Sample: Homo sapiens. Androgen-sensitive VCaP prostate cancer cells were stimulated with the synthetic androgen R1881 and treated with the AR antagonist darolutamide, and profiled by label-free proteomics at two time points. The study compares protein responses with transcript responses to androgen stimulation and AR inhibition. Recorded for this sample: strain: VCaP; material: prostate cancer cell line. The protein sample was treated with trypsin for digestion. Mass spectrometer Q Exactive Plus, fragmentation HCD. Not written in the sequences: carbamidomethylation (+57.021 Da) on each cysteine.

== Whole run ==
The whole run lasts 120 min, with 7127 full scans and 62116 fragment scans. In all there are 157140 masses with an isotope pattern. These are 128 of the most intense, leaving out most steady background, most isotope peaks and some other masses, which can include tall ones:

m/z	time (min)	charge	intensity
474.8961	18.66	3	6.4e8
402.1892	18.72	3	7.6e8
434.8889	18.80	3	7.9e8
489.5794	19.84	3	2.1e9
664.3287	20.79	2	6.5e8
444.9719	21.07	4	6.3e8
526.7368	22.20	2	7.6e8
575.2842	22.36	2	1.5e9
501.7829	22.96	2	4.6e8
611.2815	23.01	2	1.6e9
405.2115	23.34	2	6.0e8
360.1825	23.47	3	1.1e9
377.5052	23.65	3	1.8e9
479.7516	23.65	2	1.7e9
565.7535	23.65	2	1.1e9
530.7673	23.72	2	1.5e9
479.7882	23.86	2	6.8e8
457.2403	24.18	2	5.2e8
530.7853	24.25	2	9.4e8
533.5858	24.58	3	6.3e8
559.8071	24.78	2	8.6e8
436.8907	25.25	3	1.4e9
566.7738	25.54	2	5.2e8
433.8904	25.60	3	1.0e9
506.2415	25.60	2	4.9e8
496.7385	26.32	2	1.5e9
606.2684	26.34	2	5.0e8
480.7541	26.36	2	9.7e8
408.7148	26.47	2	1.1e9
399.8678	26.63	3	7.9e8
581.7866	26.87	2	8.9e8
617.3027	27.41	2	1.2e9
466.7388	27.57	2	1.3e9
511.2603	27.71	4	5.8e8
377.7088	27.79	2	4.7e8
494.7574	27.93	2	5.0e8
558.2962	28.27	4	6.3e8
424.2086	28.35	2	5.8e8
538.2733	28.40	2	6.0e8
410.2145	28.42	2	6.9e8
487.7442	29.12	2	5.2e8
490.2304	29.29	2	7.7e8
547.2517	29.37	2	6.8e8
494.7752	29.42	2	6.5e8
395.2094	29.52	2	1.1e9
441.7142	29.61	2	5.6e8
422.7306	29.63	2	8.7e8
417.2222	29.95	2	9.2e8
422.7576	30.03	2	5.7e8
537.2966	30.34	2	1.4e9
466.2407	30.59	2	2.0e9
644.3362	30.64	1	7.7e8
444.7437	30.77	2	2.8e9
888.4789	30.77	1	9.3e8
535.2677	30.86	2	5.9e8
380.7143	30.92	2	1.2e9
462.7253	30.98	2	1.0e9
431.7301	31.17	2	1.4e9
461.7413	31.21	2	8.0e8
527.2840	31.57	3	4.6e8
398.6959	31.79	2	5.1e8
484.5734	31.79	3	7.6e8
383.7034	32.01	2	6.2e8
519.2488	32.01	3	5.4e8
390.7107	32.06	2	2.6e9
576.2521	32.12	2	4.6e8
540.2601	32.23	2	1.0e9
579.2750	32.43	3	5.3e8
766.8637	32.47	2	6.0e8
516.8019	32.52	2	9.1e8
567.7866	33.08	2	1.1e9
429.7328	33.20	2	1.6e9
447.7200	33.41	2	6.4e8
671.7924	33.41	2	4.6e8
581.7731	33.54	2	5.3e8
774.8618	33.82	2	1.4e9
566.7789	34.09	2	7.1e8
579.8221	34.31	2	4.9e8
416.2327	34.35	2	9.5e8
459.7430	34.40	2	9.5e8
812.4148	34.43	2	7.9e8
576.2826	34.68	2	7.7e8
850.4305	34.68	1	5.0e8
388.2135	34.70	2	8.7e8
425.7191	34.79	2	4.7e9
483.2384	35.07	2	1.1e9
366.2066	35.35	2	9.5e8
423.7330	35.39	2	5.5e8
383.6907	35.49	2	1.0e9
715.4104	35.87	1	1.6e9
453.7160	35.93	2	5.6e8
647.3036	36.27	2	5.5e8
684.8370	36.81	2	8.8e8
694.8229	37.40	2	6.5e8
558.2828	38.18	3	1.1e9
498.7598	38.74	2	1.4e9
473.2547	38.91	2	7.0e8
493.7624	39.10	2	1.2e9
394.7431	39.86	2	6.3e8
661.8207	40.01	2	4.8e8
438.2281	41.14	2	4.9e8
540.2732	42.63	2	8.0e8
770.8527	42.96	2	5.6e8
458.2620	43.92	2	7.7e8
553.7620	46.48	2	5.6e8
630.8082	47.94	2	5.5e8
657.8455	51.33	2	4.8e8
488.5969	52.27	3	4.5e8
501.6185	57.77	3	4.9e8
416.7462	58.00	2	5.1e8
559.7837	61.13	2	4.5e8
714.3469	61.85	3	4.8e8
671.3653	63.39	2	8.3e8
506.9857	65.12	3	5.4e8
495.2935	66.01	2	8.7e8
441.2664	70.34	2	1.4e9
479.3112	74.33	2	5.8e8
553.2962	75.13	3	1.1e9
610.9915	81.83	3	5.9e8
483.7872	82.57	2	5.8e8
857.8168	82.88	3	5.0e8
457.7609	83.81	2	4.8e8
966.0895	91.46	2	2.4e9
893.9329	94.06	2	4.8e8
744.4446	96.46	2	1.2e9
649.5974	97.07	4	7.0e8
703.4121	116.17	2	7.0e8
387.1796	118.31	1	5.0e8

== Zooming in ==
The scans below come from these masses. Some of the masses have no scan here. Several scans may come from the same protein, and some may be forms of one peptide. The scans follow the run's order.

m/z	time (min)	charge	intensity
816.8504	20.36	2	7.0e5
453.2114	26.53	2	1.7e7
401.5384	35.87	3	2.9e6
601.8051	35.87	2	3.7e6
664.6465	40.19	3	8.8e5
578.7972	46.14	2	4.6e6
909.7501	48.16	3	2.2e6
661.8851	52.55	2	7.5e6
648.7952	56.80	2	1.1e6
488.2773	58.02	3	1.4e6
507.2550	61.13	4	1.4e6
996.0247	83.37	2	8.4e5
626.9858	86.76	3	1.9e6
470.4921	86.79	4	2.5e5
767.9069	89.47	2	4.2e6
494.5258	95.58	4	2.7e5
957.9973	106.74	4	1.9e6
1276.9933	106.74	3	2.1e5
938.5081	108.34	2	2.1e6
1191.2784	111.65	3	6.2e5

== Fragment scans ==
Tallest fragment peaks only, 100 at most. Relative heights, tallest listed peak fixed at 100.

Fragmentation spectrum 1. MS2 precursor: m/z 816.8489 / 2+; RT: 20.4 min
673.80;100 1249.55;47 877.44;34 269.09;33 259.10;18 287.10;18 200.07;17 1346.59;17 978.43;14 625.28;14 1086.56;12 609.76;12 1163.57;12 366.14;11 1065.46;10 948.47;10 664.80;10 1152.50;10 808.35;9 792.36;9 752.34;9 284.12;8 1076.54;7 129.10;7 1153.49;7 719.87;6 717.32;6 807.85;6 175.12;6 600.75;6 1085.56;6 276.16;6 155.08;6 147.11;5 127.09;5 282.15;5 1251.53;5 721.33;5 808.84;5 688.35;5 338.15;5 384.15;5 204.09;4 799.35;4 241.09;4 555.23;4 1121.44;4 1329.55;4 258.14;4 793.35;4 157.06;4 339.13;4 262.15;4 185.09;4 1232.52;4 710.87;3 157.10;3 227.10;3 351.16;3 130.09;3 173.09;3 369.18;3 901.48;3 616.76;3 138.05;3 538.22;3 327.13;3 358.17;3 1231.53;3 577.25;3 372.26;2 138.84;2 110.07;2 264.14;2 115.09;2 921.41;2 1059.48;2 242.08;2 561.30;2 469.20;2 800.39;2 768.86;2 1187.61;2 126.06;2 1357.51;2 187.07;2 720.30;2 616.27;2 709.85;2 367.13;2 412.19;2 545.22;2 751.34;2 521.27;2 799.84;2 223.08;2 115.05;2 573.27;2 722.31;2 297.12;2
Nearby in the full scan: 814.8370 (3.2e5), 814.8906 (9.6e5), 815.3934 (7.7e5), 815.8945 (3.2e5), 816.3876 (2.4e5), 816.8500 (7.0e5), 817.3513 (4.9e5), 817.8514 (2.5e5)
Top candidate: [Formyl]-GNSPPSSGEACREEK 0.85
Source protein: N-alpha-acetyltransferase 10 (NAA10, P41227)
Fragment matches:
| m/z | ion |
|---|---|
| 129.10 | y1-18 |
| 130.09 | y1-17 |
| 147.11 | y1 |
| 157.10 | int(SP-28) |
| 185.09 | int(SP) |
| 187.07 | int(GE) |
| 200.07 | b2 |
| 258.14 | y2-18 |
| 259.10 | a3 |
| 264.14 | int(SPP-18) |
| 269.09 | b3-18 |
| 276.16 | y2 |
| 282.15 | int(SPP) |
| 287.10 | b3 |
| 366.14 | b4-18 |
| 367.13 | b4-17 |
| 369.18 | int(SPPS) |
| 384.15 | b4 |
| 561.30 | y4 |
| 616.27 | y11-18^2 |
| 616.76 | y11-17^2 |
| 625.28 | y11^2 |
| 664.80 | y12-18^2 |
| 673.80 | y12^2 |
| 717.32 | y13^2 |
| 721.33 | y5 |
| 792.36 | y6 |
| 807.85 | precursor-18^2 |
| 808.35 | precursor-18^2 iso1 |
| 921.41 | y7 |
| 978.43 | y8 |
| 1065.46 | y9 |
| 1152.50 | y10 |
| 1231.53 | y11-18 |
| 1232.52 | y11-17 |
| 1249.55 | y11 |
| 1346.59 | y12 |

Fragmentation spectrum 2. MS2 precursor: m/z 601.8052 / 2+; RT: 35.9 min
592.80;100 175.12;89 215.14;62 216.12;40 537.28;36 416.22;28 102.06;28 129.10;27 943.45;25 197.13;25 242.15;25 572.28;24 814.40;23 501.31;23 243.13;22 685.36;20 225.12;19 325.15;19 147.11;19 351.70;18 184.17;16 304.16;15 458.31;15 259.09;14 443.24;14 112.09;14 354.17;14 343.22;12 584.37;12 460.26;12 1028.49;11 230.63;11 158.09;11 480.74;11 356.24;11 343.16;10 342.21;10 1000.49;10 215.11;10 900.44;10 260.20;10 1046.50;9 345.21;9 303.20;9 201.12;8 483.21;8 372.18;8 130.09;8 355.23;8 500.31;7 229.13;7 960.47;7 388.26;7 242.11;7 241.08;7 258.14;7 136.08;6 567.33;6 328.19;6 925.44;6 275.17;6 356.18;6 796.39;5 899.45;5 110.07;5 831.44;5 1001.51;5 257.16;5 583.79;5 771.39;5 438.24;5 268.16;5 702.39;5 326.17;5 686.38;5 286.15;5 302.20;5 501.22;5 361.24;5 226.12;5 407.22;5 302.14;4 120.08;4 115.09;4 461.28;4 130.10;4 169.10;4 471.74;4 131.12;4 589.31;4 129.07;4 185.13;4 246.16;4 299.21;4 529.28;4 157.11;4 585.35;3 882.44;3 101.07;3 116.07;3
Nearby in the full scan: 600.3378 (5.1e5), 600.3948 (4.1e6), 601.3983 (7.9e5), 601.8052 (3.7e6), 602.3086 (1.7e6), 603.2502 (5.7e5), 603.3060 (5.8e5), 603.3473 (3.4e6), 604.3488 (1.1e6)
Top candidate: ELEELERER 0.99
Source protein: A-kinase anchor protein 17A (AKAP17A, Q02040)
Fragment matches:
| m/z | ion |
|---|---|
| 102.06 | a1 |
| 112.09 | R-17 immonium |
| 157.11 | y1-18 |
| 158.09 | y1-17 |
| 175.12 | y1 |
| 215.14 | a2 |
| 225.12 | b2-18 |
| 241.08 | int(EE-18) |
| 243.13 | b2 |
| 259.09 | int(EE) |
| 286.15 | y2-18 |
| 304.16 | y2 |
| 351.70 | y5^2 |
| 354.17 | b3-18 |
| 372.18 | b3 |
| 407.22 | y6-18^2 |
| 416.22 | y6^2 |
| 443.24 | y3-17 |
| 460.26 | y3 |
| 471.74 | y7-18^2 |
| 480.74 | y7^2 |
| 483.21 | b4-18 |
| 501.22 | b4 |
| 537.28 | y8^2 |
| 572.28 | y4-17 |
| 592.80 | precursor-18^2 |
| 685.36 | y5-17 |
| 702.39 | y5 |
| 814.40 | y6-17 |
| 831.44 | y6 |
| 899.45 | b7 |
| 943.45 | y7-17 |
| 960.47 | y7 |
| 1000.49 | a8 |
| 1028.49 | b8 |

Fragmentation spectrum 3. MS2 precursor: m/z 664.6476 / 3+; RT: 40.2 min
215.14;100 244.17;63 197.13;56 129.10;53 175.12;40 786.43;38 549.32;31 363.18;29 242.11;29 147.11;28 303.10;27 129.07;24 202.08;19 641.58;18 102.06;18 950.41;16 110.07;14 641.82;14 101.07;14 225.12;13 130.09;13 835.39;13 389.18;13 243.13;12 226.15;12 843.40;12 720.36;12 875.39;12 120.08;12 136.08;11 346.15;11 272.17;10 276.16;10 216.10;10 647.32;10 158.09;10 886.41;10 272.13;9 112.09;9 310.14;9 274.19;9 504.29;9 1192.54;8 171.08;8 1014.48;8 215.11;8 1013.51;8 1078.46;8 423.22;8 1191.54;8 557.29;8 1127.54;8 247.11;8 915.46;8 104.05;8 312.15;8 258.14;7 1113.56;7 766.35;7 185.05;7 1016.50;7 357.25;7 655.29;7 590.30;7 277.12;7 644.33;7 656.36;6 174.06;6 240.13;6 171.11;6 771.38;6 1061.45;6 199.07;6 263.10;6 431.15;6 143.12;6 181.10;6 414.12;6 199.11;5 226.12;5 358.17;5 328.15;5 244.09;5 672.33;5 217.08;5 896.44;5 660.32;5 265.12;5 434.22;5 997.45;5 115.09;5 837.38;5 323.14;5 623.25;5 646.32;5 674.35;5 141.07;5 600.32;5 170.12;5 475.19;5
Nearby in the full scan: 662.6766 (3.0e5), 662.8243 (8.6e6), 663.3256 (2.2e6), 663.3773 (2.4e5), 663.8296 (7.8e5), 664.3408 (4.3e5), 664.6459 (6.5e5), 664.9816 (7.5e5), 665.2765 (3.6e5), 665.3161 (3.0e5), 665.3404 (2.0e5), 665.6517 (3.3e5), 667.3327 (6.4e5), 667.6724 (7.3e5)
Top candidate: EISNNDKLQDDSEM[Oxidation]LPK 0.99
Source protein: Nibrin (NBN, O60934)
Fragment matches:
| m/z | ion |
|---|---|
| 101.07 | Q immonium |
| 102.06 | a1 |
| 104.05 | M immonium |
| 129.10 | y1-18 |
| 130.09 | y1-17 |
| 147.11 | y1 |
| 215.14 | a2 |
| 225.12 | b2-18 |
| 226.15 | y2-18 |
| 243.13 | b2 |
| 244.17 | y2 |
| 312.15 | b3-18 |
| 357.25 | y3 |
| 358.17 | int(NDK) |
| 431.15 | int(SNND) |
| 504.29 | y4 |
| 656.36 | y6-64 |
| 660.32 | y11^2 |
| 720.36 | y6 |
| 766.35 | y13-17^2 |
| 771.38 | y7-64 |
| 835.39 | y7 |
| 843.40 | y15-64^2 |
| 875.39 | y15^2 |
| 886.41 | y8-64 |
| 896.44 | b8-18 |
| 950.41 | y8 |
| 1014.48 | y9-64 |
| 1061.45 | y9-17 |
| 1078.46 | y9 |
| 1191.54 | y10 |
| 1192.54 | y10 iso1 |

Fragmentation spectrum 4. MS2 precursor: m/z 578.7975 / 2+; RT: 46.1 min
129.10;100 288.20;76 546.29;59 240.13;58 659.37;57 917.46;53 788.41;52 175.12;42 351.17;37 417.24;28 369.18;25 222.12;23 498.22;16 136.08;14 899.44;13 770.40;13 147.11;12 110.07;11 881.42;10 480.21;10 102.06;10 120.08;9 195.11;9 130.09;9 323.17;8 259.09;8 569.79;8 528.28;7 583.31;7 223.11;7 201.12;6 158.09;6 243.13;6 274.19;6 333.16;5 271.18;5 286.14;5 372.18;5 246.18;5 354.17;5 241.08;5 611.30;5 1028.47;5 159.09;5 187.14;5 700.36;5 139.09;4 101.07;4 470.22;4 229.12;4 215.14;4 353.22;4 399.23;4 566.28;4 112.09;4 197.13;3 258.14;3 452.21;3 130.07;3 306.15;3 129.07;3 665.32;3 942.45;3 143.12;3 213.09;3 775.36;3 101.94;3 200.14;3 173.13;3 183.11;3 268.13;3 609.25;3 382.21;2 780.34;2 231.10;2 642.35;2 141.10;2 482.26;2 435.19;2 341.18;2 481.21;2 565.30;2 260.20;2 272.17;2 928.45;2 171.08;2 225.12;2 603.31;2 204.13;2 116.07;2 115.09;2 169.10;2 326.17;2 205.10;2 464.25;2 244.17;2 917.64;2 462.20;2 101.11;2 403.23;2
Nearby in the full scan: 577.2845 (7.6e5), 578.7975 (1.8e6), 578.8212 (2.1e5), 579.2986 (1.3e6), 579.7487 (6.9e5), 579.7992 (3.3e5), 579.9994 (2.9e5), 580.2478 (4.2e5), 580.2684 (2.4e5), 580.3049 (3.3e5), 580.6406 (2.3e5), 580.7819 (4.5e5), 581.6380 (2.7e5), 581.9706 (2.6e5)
Top candidate: [Gln->pyro-Glu]-QKELEELER 0.80; [Gln->pyro-Glu]-QKELEEELR 0.20
Source protein: A-kinase anchor protein 17A (AKAP17A, Q02040), if the peptide is right
Fragment matches (first sequence):
| m/z | ion |
|---|---|
| 101.07 | Q immonium |
| 101.11 | K immonium |
| 102.06 | E immonium |
| 112.09 | R-17 immonium |
| 158.09 | y1-17 |
| 175.12 | y1 |
| 215.14 | int(EL-28) |
| 222.12 | b2-18 |
| 223.11 | b2-17 |
| 225.12 | int(EL-18) |
| 231.10 | int(EE-28) |
| 240.13 | b2 |
| 241.08 | int(EE-18) |
| 243.13 | int(EL) |
| 258.14 | int(KE) |
| 259.09 | int(EE) |
| 341.18 | a3 |
| 351.17 | b3-18 |
| 354.17 | int(ELE-18) |
| 369.18 | b3 |
| 372.18 | int(ELE) |
| 399.23 | y3-18 |
| 417.24 | y3 |
| 464.25 | b4-18 |
| 482.26 | b4 |
| 528.28 | y4-18 |
| 546.29 | y4 |
| 569.79 | precursor-18^2 |
| 583.31 | a5 |
| 611.30 | b5 |
| 770.40 | y6-18 |
| 788.41 | y6 |
| 899.44 | y7-18 |
| 917.46 | y7 |

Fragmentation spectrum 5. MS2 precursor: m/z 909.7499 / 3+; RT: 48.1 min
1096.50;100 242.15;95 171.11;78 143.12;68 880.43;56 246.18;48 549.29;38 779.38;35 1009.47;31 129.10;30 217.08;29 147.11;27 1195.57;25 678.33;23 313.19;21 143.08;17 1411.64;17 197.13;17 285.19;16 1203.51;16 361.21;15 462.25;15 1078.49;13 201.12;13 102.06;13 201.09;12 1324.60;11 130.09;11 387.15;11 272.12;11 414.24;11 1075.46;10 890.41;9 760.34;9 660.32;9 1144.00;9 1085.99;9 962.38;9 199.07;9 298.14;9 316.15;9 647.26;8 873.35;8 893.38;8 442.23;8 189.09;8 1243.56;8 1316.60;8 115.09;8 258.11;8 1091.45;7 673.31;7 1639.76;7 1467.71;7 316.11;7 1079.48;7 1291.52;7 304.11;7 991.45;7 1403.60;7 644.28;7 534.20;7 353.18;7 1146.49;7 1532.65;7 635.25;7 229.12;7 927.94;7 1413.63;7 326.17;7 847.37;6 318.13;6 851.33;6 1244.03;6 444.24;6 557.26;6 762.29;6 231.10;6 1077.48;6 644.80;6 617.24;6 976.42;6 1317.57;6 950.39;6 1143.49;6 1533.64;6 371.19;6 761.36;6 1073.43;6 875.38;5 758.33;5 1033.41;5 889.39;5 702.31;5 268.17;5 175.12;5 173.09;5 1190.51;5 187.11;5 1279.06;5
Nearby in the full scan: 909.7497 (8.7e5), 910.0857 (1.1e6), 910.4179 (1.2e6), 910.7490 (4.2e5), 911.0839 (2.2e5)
Top candidate: GLAAEDSGGDSKDLSEVSETTESTDVK 0.99
Source protein: N-alpha-acetyltransferase 10 (NAA10, P41227)
Fragment matches:
| m/z | ion |
|---|---|
| 102.06 | E immonium |
| 115.09 | int(AA-28) |
| 129.10 | y1-18 |
| 130.09 | y1-17 |
| 143.08 | int(AA) |
| 143.12 | a2 |
| 147.11 | y1 |
| 171.11 | b2 |
| 173.09 | int(AE-28) |
| 187.11 | int(VS) |
| 189.09 | int(ST) |
| 199.07 | int(SE-18) |
| 201.09 | int(AE) |
| 201.12 | int(LS) |
| 217.08 | int(SE) |
| 229.12 | int(DL) |
| 231.10 | int(ET) |
| 242.15 | b3 |
| 246.18 | y2 |
| 272.12 | int(AAE) |
| 285.19 | a4 |
| 298.14 | int(DLS-18) |
| 304.11 | int(STD) |
| 313.19 | b4 |
| 316.11 | int(AED) |
| 316.15 | int(DLS) |
| 318.13 | int(SET) |
| 361.21 | y3 |
| 387.15 | int(AAED) |
| 414.24 | a5 |
| 442.23 | b5 |
| 444.24 | y4-18 |
| 462.25 | y4 |
| 549.29 | y5 |
| 557.26 | b6 |
| 644.28 | b7 |
| 660.32 | y6-18 |
| 678.33 | y6 |
| 702.31 | b15^2 |
| 758.33 | b9 |
| 761.36 | y7-18 |
| 779.38 | y7 |
| 873.35 | b10 |
| 880.43 | y8 |
| 927.94 | y17^2 |
| 991.45 | y9-18 |
| 1009.47 | y9 |
| 1077.48 | y21-17^2 |
| 1078.49 | y10-18 |
| 1079.48 | y10-17 |
| 1085.99 | y21^2 |
| 1096.50 | y10 |
| 1143.49 | y22^2 |
| 1144.00 | y22^2 iso1 |
| 1195.57 | y11 |
| 1203.51 | b13 |
| 1243.56 | y24^2 |
| 1279.06 | y25^2 |
| 1316.60 | b14 |
| 1324.60 | y12 |
| 1403.60 | b15 |
| 1411.64 | y13 |
| 1532.65 | b16 |
| 1639.76 | y15 |

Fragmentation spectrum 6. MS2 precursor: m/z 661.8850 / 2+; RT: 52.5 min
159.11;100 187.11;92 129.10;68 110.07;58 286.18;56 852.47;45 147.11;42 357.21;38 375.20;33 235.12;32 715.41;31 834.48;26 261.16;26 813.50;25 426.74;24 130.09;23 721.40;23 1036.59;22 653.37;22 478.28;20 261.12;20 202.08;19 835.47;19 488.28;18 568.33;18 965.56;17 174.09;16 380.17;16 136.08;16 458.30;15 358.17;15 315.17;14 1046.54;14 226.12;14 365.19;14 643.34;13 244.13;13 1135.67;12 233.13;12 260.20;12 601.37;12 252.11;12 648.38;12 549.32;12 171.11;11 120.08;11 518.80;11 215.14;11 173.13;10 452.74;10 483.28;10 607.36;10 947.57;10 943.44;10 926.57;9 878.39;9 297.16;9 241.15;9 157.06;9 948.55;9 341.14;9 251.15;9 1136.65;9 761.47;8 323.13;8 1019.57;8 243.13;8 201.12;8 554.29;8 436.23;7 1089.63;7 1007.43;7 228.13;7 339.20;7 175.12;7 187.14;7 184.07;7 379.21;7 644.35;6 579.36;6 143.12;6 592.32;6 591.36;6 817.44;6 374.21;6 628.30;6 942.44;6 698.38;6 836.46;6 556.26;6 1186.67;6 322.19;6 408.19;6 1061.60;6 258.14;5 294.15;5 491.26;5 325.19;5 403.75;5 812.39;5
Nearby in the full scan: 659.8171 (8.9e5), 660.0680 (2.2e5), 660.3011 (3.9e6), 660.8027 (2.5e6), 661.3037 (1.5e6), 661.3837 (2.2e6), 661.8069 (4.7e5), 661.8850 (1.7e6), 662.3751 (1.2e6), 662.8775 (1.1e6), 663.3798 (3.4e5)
Top candidate: unassigned

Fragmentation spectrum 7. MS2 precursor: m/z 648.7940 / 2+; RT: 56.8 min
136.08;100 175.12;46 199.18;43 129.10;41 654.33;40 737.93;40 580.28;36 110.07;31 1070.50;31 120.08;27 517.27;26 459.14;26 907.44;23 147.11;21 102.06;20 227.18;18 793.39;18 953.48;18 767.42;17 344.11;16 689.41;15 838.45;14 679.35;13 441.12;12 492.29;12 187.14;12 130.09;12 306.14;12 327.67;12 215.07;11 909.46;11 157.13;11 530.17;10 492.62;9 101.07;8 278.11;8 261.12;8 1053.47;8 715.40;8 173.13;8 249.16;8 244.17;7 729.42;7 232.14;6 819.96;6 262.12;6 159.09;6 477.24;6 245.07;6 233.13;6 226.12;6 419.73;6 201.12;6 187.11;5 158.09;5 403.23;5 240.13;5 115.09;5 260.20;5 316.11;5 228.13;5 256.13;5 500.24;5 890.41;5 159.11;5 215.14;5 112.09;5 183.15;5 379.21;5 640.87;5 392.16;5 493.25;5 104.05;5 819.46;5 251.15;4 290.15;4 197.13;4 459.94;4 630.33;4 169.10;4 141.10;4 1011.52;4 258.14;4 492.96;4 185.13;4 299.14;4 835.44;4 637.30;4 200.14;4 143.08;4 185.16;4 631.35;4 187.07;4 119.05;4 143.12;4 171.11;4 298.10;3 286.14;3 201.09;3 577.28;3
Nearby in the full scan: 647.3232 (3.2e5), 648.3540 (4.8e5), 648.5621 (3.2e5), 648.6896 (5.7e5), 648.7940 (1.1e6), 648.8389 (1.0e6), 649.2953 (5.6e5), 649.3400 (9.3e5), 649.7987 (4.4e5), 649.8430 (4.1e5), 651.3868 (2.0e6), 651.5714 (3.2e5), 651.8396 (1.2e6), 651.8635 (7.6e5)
Top candidate: [Formyl]-DAEDALHNLDR 0.85
Source protein: Serine/arginine-rich splicing factor 10 (SRSF10, O75494)
Fragment matches:
| m/z | ion |
|---|---|
| 102.06 | E immonium |
| 110.07 | H immonium |
| 112.09 | R-17 immonium |
| 158.09 | y1-17 |
| 175.12 | y1 |
| 187.07 | a2 |
| 215.07 | b2 |
| 290.15 | y2 |
| 316.11 | a3 |
| 327.67 | y5^2 |
| 344.11 | b3 |
| 403.23 | y3 |
| 419.73 | y7^2 |
| 441.12 | b4-18 |
| 459.14 | b4 |
| 477.24 | y8^2 |
| 500.24 | y4-17 |
| 517.27 | y4 |
| 530.17 | b5 |
| 577.28 | y10^2 |
| 637.30 | y5-17 |
| 654.33 | y5 |
| 767.42 | y6 |
| 838.45 | y7 |
| 953.48 | y8 |

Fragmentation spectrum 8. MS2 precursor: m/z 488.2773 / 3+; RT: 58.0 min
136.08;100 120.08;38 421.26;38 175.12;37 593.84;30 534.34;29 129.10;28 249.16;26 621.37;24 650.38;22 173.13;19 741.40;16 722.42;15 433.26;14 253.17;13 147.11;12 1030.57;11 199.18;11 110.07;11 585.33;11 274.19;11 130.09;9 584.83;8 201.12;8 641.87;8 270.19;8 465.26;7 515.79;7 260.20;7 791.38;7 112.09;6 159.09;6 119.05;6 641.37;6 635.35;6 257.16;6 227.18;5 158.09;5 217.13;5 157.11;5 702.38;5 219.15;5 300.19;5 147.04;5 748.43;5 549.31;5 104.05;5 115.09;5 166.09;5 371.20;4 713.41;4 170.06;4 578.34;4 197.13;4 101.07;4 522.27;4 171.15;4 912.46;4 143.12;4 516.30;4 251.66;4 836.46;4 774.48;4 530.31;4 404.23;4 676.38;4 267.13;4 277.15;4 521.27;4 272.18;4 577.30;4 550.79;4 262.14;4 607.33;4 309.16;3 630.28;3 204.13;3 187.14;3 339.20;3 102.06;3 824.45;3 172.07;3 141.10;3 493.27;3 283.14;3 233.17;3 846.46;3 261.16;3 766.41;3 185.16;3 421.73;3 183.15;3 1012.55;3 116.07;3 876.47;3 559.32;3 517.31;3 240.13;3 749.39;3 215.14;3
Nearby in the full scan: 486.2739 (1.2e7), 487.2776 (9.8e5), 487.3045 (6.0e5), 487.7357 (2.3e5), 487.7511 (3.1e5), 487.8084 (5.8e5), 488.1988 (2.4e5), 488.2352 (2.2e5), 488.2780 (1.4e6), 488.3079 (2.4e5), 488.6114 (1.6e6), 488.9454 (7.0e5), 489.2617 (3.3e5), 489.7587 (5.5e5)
Top candidate: YLRPPNTSLFVR 0.99
Source protein: Serine/arginine-rich splicing factor 10 (SRSF10, O75494)
Fragment matches:
| m/z | ion |
|---|---|
| 112.09 | R-17 immonium |
| 120.08 | F immonium |
| 136.08 | Y immonium |
| 157.11 | y1-18 |
| 158.09 | y1-17 |
| 173.13 | int(SL-28) |
| 175.12 | y1 |
| 201.12 | int(SL) |
| 217.13 | b3^2 |
| 233.17 | int(LF-28) |
| 249.16 | a2 |
| 257.16 | y2-17 |
| 261.16 | int(LF) |
| 270.19 | int(LR) |
| 274.19 | y2 |
| 277.15 | b2 |
| 309.16 | int(PPN) |
| 371.20 | b6^2 |
| 404.23 | y3-17 |
| 421.26 | y3 |
| 421.73 | b7^2 |
| 433.26 | b3 |
| 465.26 | int(RPPN) |
| 515.79 | y9^2 |
| 517.31 | y4-17 |
| 530.31 | b4 |
| 534.34 | y4 |
| 584.83 | y10-18^2 |
| 585.33 | y10-17^2 |
| 593.84 | y10^2 |
| 621.37 | y5 |
| 641.37 | y11-18^2 |
| 641.87 | y11-17^2 |
| 650.38 | y11^2 |
| 713.41 | a6 |
| 722.42 | y6 |
| 741.40 | b6 |
| 824.45 | b7-18 |
| 836.46 | y7 |
| 912.46 | b8-17 |
| 1012.55 | y9-18 |
| 1030.57 | y9 |

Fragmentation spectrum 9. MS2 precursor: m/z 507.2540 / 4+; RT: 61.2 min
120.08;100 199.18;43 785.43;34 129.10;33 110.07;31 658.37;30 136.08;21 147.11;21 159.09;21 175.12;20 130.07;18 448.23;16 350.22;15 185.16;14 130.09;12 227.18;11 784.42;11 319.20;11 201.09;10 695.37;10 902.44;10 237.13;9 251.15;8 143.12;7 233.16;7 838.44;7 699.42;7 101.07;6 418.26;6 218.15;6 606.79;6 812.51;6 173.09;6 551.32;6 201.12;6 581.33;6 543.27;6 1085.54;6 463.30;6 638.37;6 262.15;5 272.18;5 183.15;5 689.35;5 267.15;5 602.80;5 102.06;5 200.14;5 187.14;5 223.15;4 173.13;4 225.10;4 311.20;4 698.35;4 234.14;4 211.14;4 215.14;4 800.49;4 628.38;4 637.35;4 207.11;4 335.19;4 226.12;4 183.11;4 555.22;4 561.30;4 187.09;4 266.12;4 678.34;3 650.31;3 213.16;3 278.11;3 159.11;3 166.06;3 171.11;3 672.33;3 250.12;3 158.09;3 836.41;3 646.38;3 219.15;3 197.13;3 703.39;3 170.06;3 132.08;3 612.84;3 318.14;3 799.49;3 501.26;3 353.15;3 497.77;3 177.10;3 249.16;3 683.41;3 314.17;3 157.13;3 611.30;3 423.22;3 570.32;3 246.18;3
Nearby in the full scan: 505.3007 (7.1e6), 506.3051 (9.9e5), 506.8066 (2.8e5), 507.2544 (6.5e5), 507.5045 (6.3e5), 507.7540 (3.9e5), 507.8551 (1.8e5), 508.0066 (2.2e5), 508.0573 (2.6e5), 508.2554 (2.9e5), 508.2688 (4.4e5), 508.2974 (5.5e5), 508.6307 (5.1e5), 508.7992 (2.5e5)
Top candidate: no peptide assigned

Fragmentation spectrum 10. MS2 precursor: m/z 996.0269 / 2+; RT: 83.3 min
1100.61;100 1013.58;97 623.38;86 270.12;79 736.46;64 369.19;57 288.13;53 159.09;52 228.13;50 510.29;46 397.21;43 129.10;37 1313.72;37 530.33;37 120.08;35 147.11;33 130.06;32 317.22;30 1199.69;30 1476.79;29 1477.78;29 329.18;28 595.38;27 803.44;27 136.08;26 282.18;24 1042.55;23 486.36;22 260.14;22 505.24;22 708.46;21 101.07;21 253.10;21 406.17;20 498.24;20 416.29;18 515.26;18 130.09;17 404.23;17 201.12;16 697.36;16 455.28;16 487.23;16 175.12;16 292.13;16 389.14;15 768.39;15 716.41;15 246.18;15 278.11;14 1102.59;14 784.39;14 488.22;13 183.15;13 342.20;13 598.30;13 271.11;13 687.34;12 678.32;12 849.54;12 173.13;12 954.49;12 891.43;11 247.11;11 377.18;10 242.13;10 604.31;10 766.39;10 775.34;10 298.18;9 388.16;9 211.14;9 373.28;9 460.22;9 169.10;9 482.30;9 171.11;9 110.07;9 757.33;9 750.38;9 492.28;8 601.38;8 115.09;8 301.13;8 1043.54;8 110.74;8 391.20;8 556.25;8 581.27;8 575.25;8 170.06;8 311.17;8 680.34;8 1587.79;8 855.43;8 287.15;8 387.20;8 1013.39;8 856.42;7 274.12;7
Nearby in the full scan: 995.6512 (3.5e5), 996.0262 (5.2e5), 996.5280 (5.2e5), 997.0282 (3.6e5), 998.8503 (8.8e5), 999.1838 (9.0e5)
Top candidate: WTVQYNVSPLSWNVAVK 0.99
Source protein: Tyrosine-protein phosphatase non-receptor type 9 (PTPN9, P43378)
Fragment matches:
| m/z | ion |
|---|---|
| 101.07 | Q immonium |
| 129.10 | y1-18 |
| 130.09 | y1-17 |
| 136.08 | Y immonium |
| 147.11 | y1 |
| 159.09 | W immonium |
| 171.11 | int(VA) |
| 173.13 | int(TV-28) |
| 183.15 | int(PL-28) |
| 201.12 | int(TV) |
| 211.14 | int(PL) |
| 228.13 | int(VQ) |
| 246.18 | y2 |
| 260.14 | a2 |
| 270.12 | b2-18 |
| 274.12 | int(SW) |
| 278.11 | int(YN) |
| 288.13 | b2 |
| 292.13 | int(QY) |
| 298.18 | int(SPL) |
| 301.13 | int(WN) |
| 311.17 | int(TVQ-18) |
| 317.22 | y3 |
| 329.18 | int(TVQ) |
| 369.19 | b3-18 |
| 377.18 | int(YNV) |
| 387.20 | b3 |
| 388.16 | int(SWN) |
| 391.20 | int(VQY) |
| 406.17 | int(QYN) |
| 416.29 | y4 |
| 487.23 | int(SWNV) |
| 498.24 | b4-17 |
| 505.24 | int(VQYN) |
| 515.26 | b4 |
| 530.33 | y5 |
| 598.30 | int(PLSWN) |
| 678.32 | b5 |
| 697.36 | int(PLSWNV) |
| 716.41 | y6 |
| 775.34 | b6-17 |
| 803.44 | y7 |
| 891.43 | b7 |
| 1013.58 | y9 |
| 1100.61 | y10 |
| 1199.69 | y11 |
| 1313.72 | y12 |
| 1476.79 | y13 |

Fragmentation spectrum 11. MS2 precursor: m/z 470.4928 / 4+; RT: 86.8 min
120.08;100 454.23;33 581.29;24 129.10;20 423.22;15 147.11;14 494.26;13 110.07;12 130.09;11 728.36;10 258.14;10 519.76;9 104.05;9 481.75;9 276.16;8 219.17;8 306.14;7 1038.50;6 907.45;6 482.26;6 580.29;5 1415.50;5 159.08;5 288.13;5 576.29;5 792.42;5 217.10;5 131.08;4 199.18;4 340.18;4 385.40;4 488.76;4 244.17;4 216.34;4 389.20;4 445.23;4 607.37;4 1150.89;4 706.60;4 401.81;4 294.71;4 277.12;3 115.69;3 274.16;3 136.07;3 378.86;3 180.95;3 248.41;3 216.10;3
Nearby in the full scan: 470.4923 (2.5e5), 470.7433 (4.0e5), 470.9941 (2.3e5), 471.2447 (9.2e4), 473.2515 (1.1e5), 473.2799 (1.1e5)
Top candidate: ADKQHVLDMLFSAFEK 0.99
Source protein: General transcription factor IIF subunit 2 (GTF2F2, P13984)
Fragment matches:
| m/z | ion |
|---|---|
| 104.05 | M immonium |
| 110.07 | H immonium |
| 120.08 | F immonium |
| 129.10 | y1-18 |
| 130.09 | y1-17 |
| 147.11 | y1 |
| 159.08 | a2 |
| 258.14 | y2-18 |
| 276.16 | y2 |
| 277.12 | int(FE) |
| 288.13 | int(FSA-18) |
| 306.14 | int(FSA) |
| 340.18 | b6^2 |
| 423.22 | y3 |
| 445.23 | b8-18^2 |
| 454.23 | b8^2 |
| 494.26 | y4 |
| 519.76 | b9^2 |
| 576.29 | b10^2 |
| 580.29 | b5 |
| 581.29 | y5 |
| 728.36 | y6 |
| 1038.50 | b9 |

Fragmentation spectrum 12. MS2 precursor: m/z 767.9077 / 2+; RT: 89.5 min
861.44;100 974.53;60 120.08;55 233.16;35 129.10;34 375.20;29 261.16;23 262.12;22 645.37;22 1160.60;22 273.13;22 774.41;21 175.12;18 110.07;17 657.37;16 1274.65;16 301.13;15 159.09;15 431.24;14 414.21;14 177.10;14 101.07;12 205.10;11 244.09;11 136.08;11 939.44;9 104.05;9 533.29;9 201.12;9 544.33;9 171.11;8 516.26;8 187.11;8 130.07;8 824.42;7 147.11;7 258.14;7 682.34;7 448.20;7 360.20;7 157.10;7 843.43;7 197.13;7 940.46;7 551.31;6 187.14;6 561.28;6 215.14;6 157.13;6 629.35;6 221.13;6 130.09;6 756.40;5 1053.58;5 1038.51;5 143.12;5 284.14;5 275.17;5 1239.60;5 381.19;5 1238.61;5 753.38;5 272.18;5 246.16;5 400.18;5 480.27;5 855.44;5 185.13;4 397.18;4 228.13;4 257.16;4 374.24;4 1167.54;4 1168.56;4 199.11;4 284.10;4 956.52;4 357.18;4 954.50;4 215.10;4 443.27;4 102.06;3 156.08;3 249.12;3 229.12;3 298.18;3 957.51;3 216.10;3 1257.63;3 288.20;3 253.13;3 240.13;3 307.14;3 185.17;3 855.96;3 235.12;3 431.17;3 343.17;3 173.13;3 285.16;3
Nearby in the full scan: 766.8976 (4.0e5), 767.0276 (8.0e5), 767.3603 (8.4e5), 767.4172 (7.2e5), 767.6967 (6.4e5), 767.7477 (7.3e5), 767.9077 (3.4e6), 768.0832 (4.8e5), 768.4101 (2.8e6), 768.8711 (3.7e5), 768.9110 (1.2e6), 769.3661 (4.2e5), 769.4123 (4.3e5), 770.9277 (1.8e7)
Top candidate: LFNWLSETLANAR 0.99
Source protein: Protein TASOR (TASOR, Q9UK61)
Fragment matches:
| m/z | ion |
|---|---|
| 102.06 | E immonium |
| 120.08 | F immonium |
| 157.13 | int(LA-28) |
| 159.09 | W immonium |
| 173.13 | int(LS-28) |
| 175.12 | y1 |
| 185.13 | int(LA) |
| 187.14 | int(TL-28) |
| 197.13 | int(TL-18) |
| 201.12 | int(LS) |
| 215.14 | int(TL) |
| 233.16 | a2 |
| 246.16 | y2 |
| 261.16 | b2 |
| 262.12 | int(FN) |
| 273.13 | int(NW-28) |
| 301.13 | int(NW) |
| 343.17 | y3-17 |
| 360.20 | y3 |
| 375.20 | b3 |
| 414.21 | y4-17 |
| 431.24 | y4 |
| 448.20 | int(FNW) |
| 533.29 | a4 |
| 544.33 | y5 |
| 561.28 | b4 |
| 645.37 | y6 |
| 756.40 | y7-18 |
| 774.41 | y7 |
| 843.43 | y8-18 |
| 861.44 | y8 |
| 956.52 | y9-18 |
| 974.53 | y9 |
| 1160.60 | y10 |
| 1257.63 | y11-17 |
| 1274.65 | y11 |

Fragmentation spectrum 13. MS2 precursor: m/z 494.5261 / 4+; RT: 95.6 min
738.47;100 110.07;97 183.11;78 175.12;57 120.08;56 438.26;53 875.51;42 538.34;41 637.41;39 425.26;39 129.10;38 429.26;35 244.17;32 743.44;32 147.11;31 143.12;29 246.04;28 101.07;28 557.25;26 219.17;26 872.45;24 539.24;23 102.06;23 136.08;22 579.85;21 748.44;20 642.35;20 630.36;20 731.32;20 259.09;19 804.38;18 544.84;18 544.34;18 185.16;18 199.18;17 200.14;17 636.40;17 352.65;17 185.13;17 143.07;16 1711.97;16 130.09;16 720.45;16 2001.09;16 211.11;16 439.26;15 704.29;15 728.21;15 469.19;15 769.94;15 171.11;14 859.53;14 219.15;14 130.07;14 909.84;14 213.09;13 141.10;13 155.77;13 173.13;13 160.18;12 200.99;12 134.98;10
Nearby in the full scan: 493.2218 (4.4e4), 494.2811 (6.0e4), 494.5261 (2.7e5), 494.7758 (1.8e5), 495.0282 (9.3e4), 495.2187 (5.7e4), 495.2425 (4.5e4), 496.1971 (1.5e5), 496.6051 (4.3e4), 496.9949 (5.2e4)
Top candidate: QVEEAM[Oxidation]LAVLHTVLLHR 0.99
Source protein: Autophagy-related protein 101 (ATG101, Q9BSB4)
Fragment matches:
| m/z | ion |
|---|---|
| 101.07 | a1 |
| 102.06 | E immonium |
| 110.07 | H immonium |
| 143.12 | int(AV-28) |
| 171.11 | int(AV) |
| 175.12 | y1 |
| 185.13 | int(LA) |
| 200.14 | a2 |
| 211.11 | b2-17 |
| 259.09 | int(EE) |
| 425.26 | y3 |
| 429.26 | y7-18^2 |
| 438.26 | y7^2 |
| 469.19 | b4-17 |
| 538.34 | y4 |
| 539.24 | b5-18 |
| 544.34 | y9^2 |
| 544.84 | y9^2 iso1 |
| 557.25 | b5 |
| 579.85 | y10^2 |
| 636.40 | y11^2 |
| 637.41 | y5 |
| 704.29 | b6 |
| 720.45 | y6-18 |
| 738.47 | y6 |
| 875.51 | y7 |

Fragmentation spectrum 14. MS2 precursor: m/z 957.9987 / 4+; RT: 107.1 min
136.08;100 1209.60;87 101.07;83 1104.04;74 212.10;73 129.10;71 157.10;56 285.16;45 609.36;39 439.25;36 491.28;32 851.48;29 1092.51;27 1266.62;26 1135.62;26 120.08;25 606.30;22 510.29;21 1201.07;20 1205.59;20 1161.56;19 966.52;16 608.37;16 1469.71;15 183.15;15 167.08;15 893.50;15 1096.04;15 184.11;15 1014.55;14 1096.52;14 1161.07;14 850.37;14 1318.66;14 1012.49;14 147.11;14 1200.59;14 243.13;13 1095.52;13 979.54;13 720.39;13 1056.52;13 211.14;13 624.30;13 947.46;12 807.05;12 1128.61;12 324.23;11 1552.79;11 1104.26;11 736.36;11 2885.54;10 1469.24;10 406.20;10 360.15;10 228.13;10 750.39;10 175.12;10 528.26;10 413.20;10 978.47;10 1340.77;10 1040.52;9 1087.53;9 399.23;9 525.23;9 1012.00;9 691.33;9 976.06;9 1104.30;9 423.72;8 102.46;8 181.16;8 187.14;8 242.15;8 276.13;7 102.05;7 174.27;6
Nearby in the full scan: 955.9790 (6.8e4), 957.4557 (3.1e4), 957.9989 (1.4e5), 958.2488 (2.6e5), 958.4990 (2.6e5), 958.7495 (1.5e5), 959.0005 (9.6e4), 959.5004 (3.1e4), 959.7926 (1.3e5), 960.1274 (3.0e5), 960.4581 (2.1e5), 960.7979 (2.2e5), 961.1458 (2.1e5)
Top candidate: GVQPLLDAVLEYLPNPSEVQNYAILNKEDDSKEK 0.99
Source protein: Elongation factor G, mitochondrial (GFM1, Q96RP9)
Fragment matches:
| m/z | ion |
|---|---|
| 101.07 | Q immonium |
| 102.05 | E immonium |
| 129.10 | a2 |
| 136.08 | Y immonium |
| 147.11 | y1 |
| 157.10 | b2 |
| 183.15 | int(PL-28) |
| 184.11 | int(PN-28) |
| 211.14 | int(PL) |
| 212.10 | int(PN) |
| 228.13 | int(VQ) |
| 243.13 | int(LE) |
| 285.16 | b3 |
| 324.23 | int(PLL) |
| 406.20 | int(LEY) |
| 413.20 | int(PSEV) |
| 439.25 | int(PLLD) |
| 491.28 | y4 |
| 525.23 | int(PNPSE) |
| 606.30 | y5 |
| 608.37 | b6 |
| 624.30 | int(PNPSEV) |
| 736.36 | y19^3 |
| 850.37 | y7 |
| 893.50 | b9 |
| 947.46 | y16^2 |
| 978.47 | y8 |
| 1012.00 | y17^2 |
| 1012.49 | y26^3 |
| 1092.51 | y9 |
| 1095.52 | y19-17^2 |
| 1104.04 | y19^2 |
| 1135.62 | b11 |
| 1161.07 | y20^2 |
| 1200.59 | y21-18^2 |
| 1201.07 | y21-17^2 |
| 1205.59 | y10 |
| 1209.60 | y21^2 |
| 1318.66 | y11 |
| 1552.79 | y13 |

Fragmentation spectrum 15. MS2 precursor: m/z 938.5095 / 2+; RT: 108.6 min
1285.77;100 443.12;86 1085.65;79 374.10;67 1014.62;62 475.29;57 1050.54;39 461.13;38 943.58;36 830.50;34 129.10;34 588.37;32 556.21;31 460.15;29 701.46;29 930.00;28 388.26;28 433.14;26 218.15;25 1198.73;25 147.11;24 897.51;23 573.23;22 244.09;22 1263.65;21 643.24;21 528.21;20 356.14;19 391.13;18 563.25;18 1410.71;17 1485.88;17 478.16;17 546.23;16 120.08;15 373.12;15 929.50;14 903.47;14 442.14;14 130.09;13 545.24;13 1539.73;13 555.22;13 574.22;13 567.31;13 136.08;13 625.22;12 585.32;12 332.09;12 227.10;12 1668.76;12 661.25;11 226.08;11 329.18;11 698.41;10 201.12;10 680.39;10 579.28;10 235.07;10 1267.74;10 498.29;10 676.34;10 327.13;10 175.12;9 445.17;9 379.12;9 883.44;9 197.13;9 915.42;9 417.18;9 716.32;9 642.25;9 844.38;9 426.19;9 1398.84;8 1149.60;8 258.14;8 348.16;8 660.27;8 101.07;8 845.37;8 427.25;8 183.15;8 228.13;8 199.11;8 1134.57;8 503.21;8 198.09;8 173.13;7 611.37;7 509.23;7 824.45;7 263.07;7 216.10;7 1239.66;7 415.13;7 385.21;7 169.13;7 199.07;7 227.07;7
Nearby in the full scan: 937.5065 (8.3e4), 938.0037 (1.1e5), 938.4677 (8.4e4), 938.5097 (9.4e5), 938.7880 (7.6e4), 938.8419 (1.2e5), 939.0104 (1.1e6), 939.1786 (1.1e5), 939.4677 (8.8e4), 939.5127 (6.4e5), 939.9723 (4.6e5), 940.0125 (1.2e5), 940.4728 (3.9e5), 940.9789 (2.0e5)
Top candidate: QDM[Oxidation]SISLAALELLSGLAK 0.99
Source protein: Ral GTPase-activating protein subunit beta (RALGAPB, Q86X10)
Fragment matches:
| m/z | ion |
|---|---|
| 101.07 | a1 |
| 129.10 | y1-18 |
| 130.09 | y1-17 |
| 147.11 | y1 |
| 201.12 | y2-17 |
| 216.10 | a2 |
| 218.15 | y2 |
| 226.08 | b2-18 |
| 227.07 | b2-17 |
| 235.07 | int(M[Oxidation]S) |
| 244.09 | b2 |
| 258.14 | int(LSG) |
| 263.07 | int(DM[Oxidation]) |
| 327.13 | b3-64 |
| 329.18 | int(SGLA) |
| 348.16 | int(M[Oxidation]SI) |
| 373.12 | b3-18 |
| 374.10 | b3-17 |
| 385.21 | int(AALE) |
| 388.26 | y4 |
| 391.13 | b3 |
| 427.25 | int(ALEL) |
| 460.15 | b4-18 |
| 461.13 | b4-17 |
| 475.29 | y5 |
| 478.16 | b4 |
| 573.23 | b5-18 |
| 574.22 | b5-17 |
| 588.37 | y6 |
| 660.27 | b6-18 |
| 661.25 | b6-17 |
| 701.46 | y7 |
| 830.50 | y8 |
| 844.38 | b8-18 |
| 845.37 | b8-17 |
| 915.42 | b9-18 |
| 929.50 | precursor-18^2 |
| 930.00 | precursor-17^2 |
| 943.58 | y9 |
| 1014.62 | y10 |
| 1085.65 | y11 |
| 1285.77 | y13 |
| 1485.88 | y15 |

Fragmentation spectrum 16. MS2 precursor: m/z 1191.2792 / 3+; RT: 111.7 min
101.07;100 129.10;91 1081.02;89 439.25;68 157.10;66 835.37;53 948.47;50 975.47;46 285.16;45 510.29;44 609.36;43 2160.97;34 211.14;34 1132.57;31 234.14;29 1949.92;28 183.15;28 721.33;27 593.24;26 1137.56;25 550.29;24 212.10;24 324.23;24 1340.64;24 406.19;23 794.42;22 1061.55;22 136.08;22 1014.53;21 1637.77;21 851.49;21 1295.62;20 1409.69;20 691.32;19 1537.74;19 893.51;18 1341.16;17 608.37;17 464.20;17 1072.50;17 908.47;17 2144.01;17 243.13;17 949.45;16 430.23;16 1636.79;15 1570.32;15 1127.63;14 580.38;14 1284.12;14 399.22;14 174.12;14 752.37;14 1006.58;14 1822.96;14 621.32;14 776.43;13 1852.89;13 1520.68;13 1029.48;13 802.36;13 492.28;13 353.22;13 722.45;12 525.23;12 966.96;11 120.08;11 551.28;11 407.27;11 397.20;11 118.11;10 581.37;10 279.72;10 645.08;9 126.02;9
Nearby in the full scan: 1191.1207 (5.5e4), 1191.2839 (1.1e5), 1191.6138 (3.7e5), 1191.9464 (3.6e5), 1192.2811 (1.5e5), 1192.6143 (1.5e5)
Against scan 14, this peptide measures about 257.15 Da lighter. The peaks in common include that scan's b2, b3, b6 and b9. Moved by the same mass, divided by the ion's charge: that scan's y8 to 721.33 (y6 here), y9 to 835.37 (y7 here), y13 to 1295.62 (y11 here), y19^2 to 975.47 (y17^2 here), y21^2 to 1081.02 (y19^2 here).
Top candidate: GVQPLLDAVLEYLPNPSEVQNYAILNKEDDSK 0.99
Source protein: Elongation factor G, mitochondrial (GFM1, Q96RP9)
Fragment matches:
| m/z | ion |
|---|---|
| 101.07 | Q immonium |
| 129.10 | a2 |
| 136.08 | Y immonium |
| 157.10 | b2 |
| 183.15 | int(PL-28) |
| 211.14 | int(PL) |
| 212.10 | int(PN) |
| 234.14 | y2 |
| 243.13 | int(LE) |
| 285.16 | b3 |
| 324.23 | int(PLL) |
| 399.22 | int(LDAV) |
| 406.19 | int(LEY) |
| 439.25 | int(PLLD) |
| 464.20 | y4 |
| 510.29 | int(PLLDA) |
| 525.23 | int(PNPSE) |
| 580.38 | a6 |
| 593.24 | y5 |
| 608.37 | b6 |
| 609.36 | int(PLLDAV) |
| 721.33 | y6 |
| 776.43 | b8-18 |
| 835.37 | y7 |
| 893.51 | b9 |
| 948.47 | y8 |
| 966.96 | y17-17^2 |
| 975.47 | y17^2 |
| 1006.58 | b10 |
| 1061.55 | y9 |
| 1072.50 | y19-17^2 |
| 1081.02 | y19^2 |
| 1132.57 | y10 |
| 1137.56 | y20^2 |
| 1295.62 | y11 |
| 1409.69 | y12 |
| 1537.74 | y13 |
| 1636.79 | y14 |
| 1852.89 | y16 |
| 1949.92 | y17 |
| 2144.01 | y19-17 |

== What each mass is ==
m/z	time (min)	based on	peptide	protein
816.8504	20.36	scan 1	[Formyl]-GNSPPSSGEACREEK	NAA10
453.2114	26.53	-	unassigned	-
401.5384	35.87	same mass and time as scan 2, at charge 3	ELEELERER	AKAP17A
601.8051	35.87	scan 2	ELEELERER	AKAP17A
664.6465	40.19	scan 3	EISNNDKLQDDSEM[Oxidation]LPK	NBN
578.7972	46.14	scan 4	[Gln->pyro-Glu]-QKELEELER (uncertain)	AKAP17A, if the peptide is right
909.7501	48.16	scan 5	GLAAEDSGGDSKDLSEVSETTESTDVK	NAA10
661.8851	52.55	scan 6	unassigned	-
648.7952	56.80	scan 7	[Formyl]-DAEDALHNLDR	SRSF10
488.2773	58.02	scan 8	YLRPPNTSLFVR	SRSF10
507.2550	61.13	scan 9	unassigned	-
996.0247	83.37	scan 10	WTVQYNVSPLSWNVAVK	PTPN9
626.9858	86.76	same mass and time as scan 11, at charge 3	ADKQHVLDMLFSAFEK	GTF2F2
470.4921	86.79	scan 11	ADKQHVLDMLFSAFEK	GTF2F2
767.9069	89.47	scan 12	LFNWLSETLANAR	TASOR
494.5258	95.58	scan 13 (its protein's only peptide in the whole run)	QVEEAM[Oxidation]LAVLHTVLLHR	ATG101 (rests on one peptide)
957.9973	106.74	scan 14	GVQPLLDAVLEYLPNPSEVQNYAILNKEDDSKEK	GFM1
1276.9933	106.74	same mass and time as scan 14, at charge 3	GVQPLLDAVLEYLPNPSEVQNYAILNKEDDSKEK	GFM1
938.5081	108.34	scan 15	QDM[Oxidation]SISLAALELLSGLAK	RALGAPB
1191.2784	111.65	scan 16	GVQPLLDAVLEYLPNPSEVQNYAILNKEDDSK	GFM1

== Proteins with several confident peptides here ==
- Scans 1 and 5: 2 peptides of N-alpha-acetyltransferase 10 (NAA10, P41227). These scans cover residues 184-225 of its 235 residues.
- Scans 7 and 8: 2 peptides of Serine/arginine-rich splicing factor 10 (SRSF10, O75494). These scans cover residues 4-15 and 63-73 of its 262 residues.
- Scans 14 and 16: 2 peptides of Elongation factor G, mitochondrial (GFM1, Q96RP9). These scans cover residues 305-338 of its 751 residues.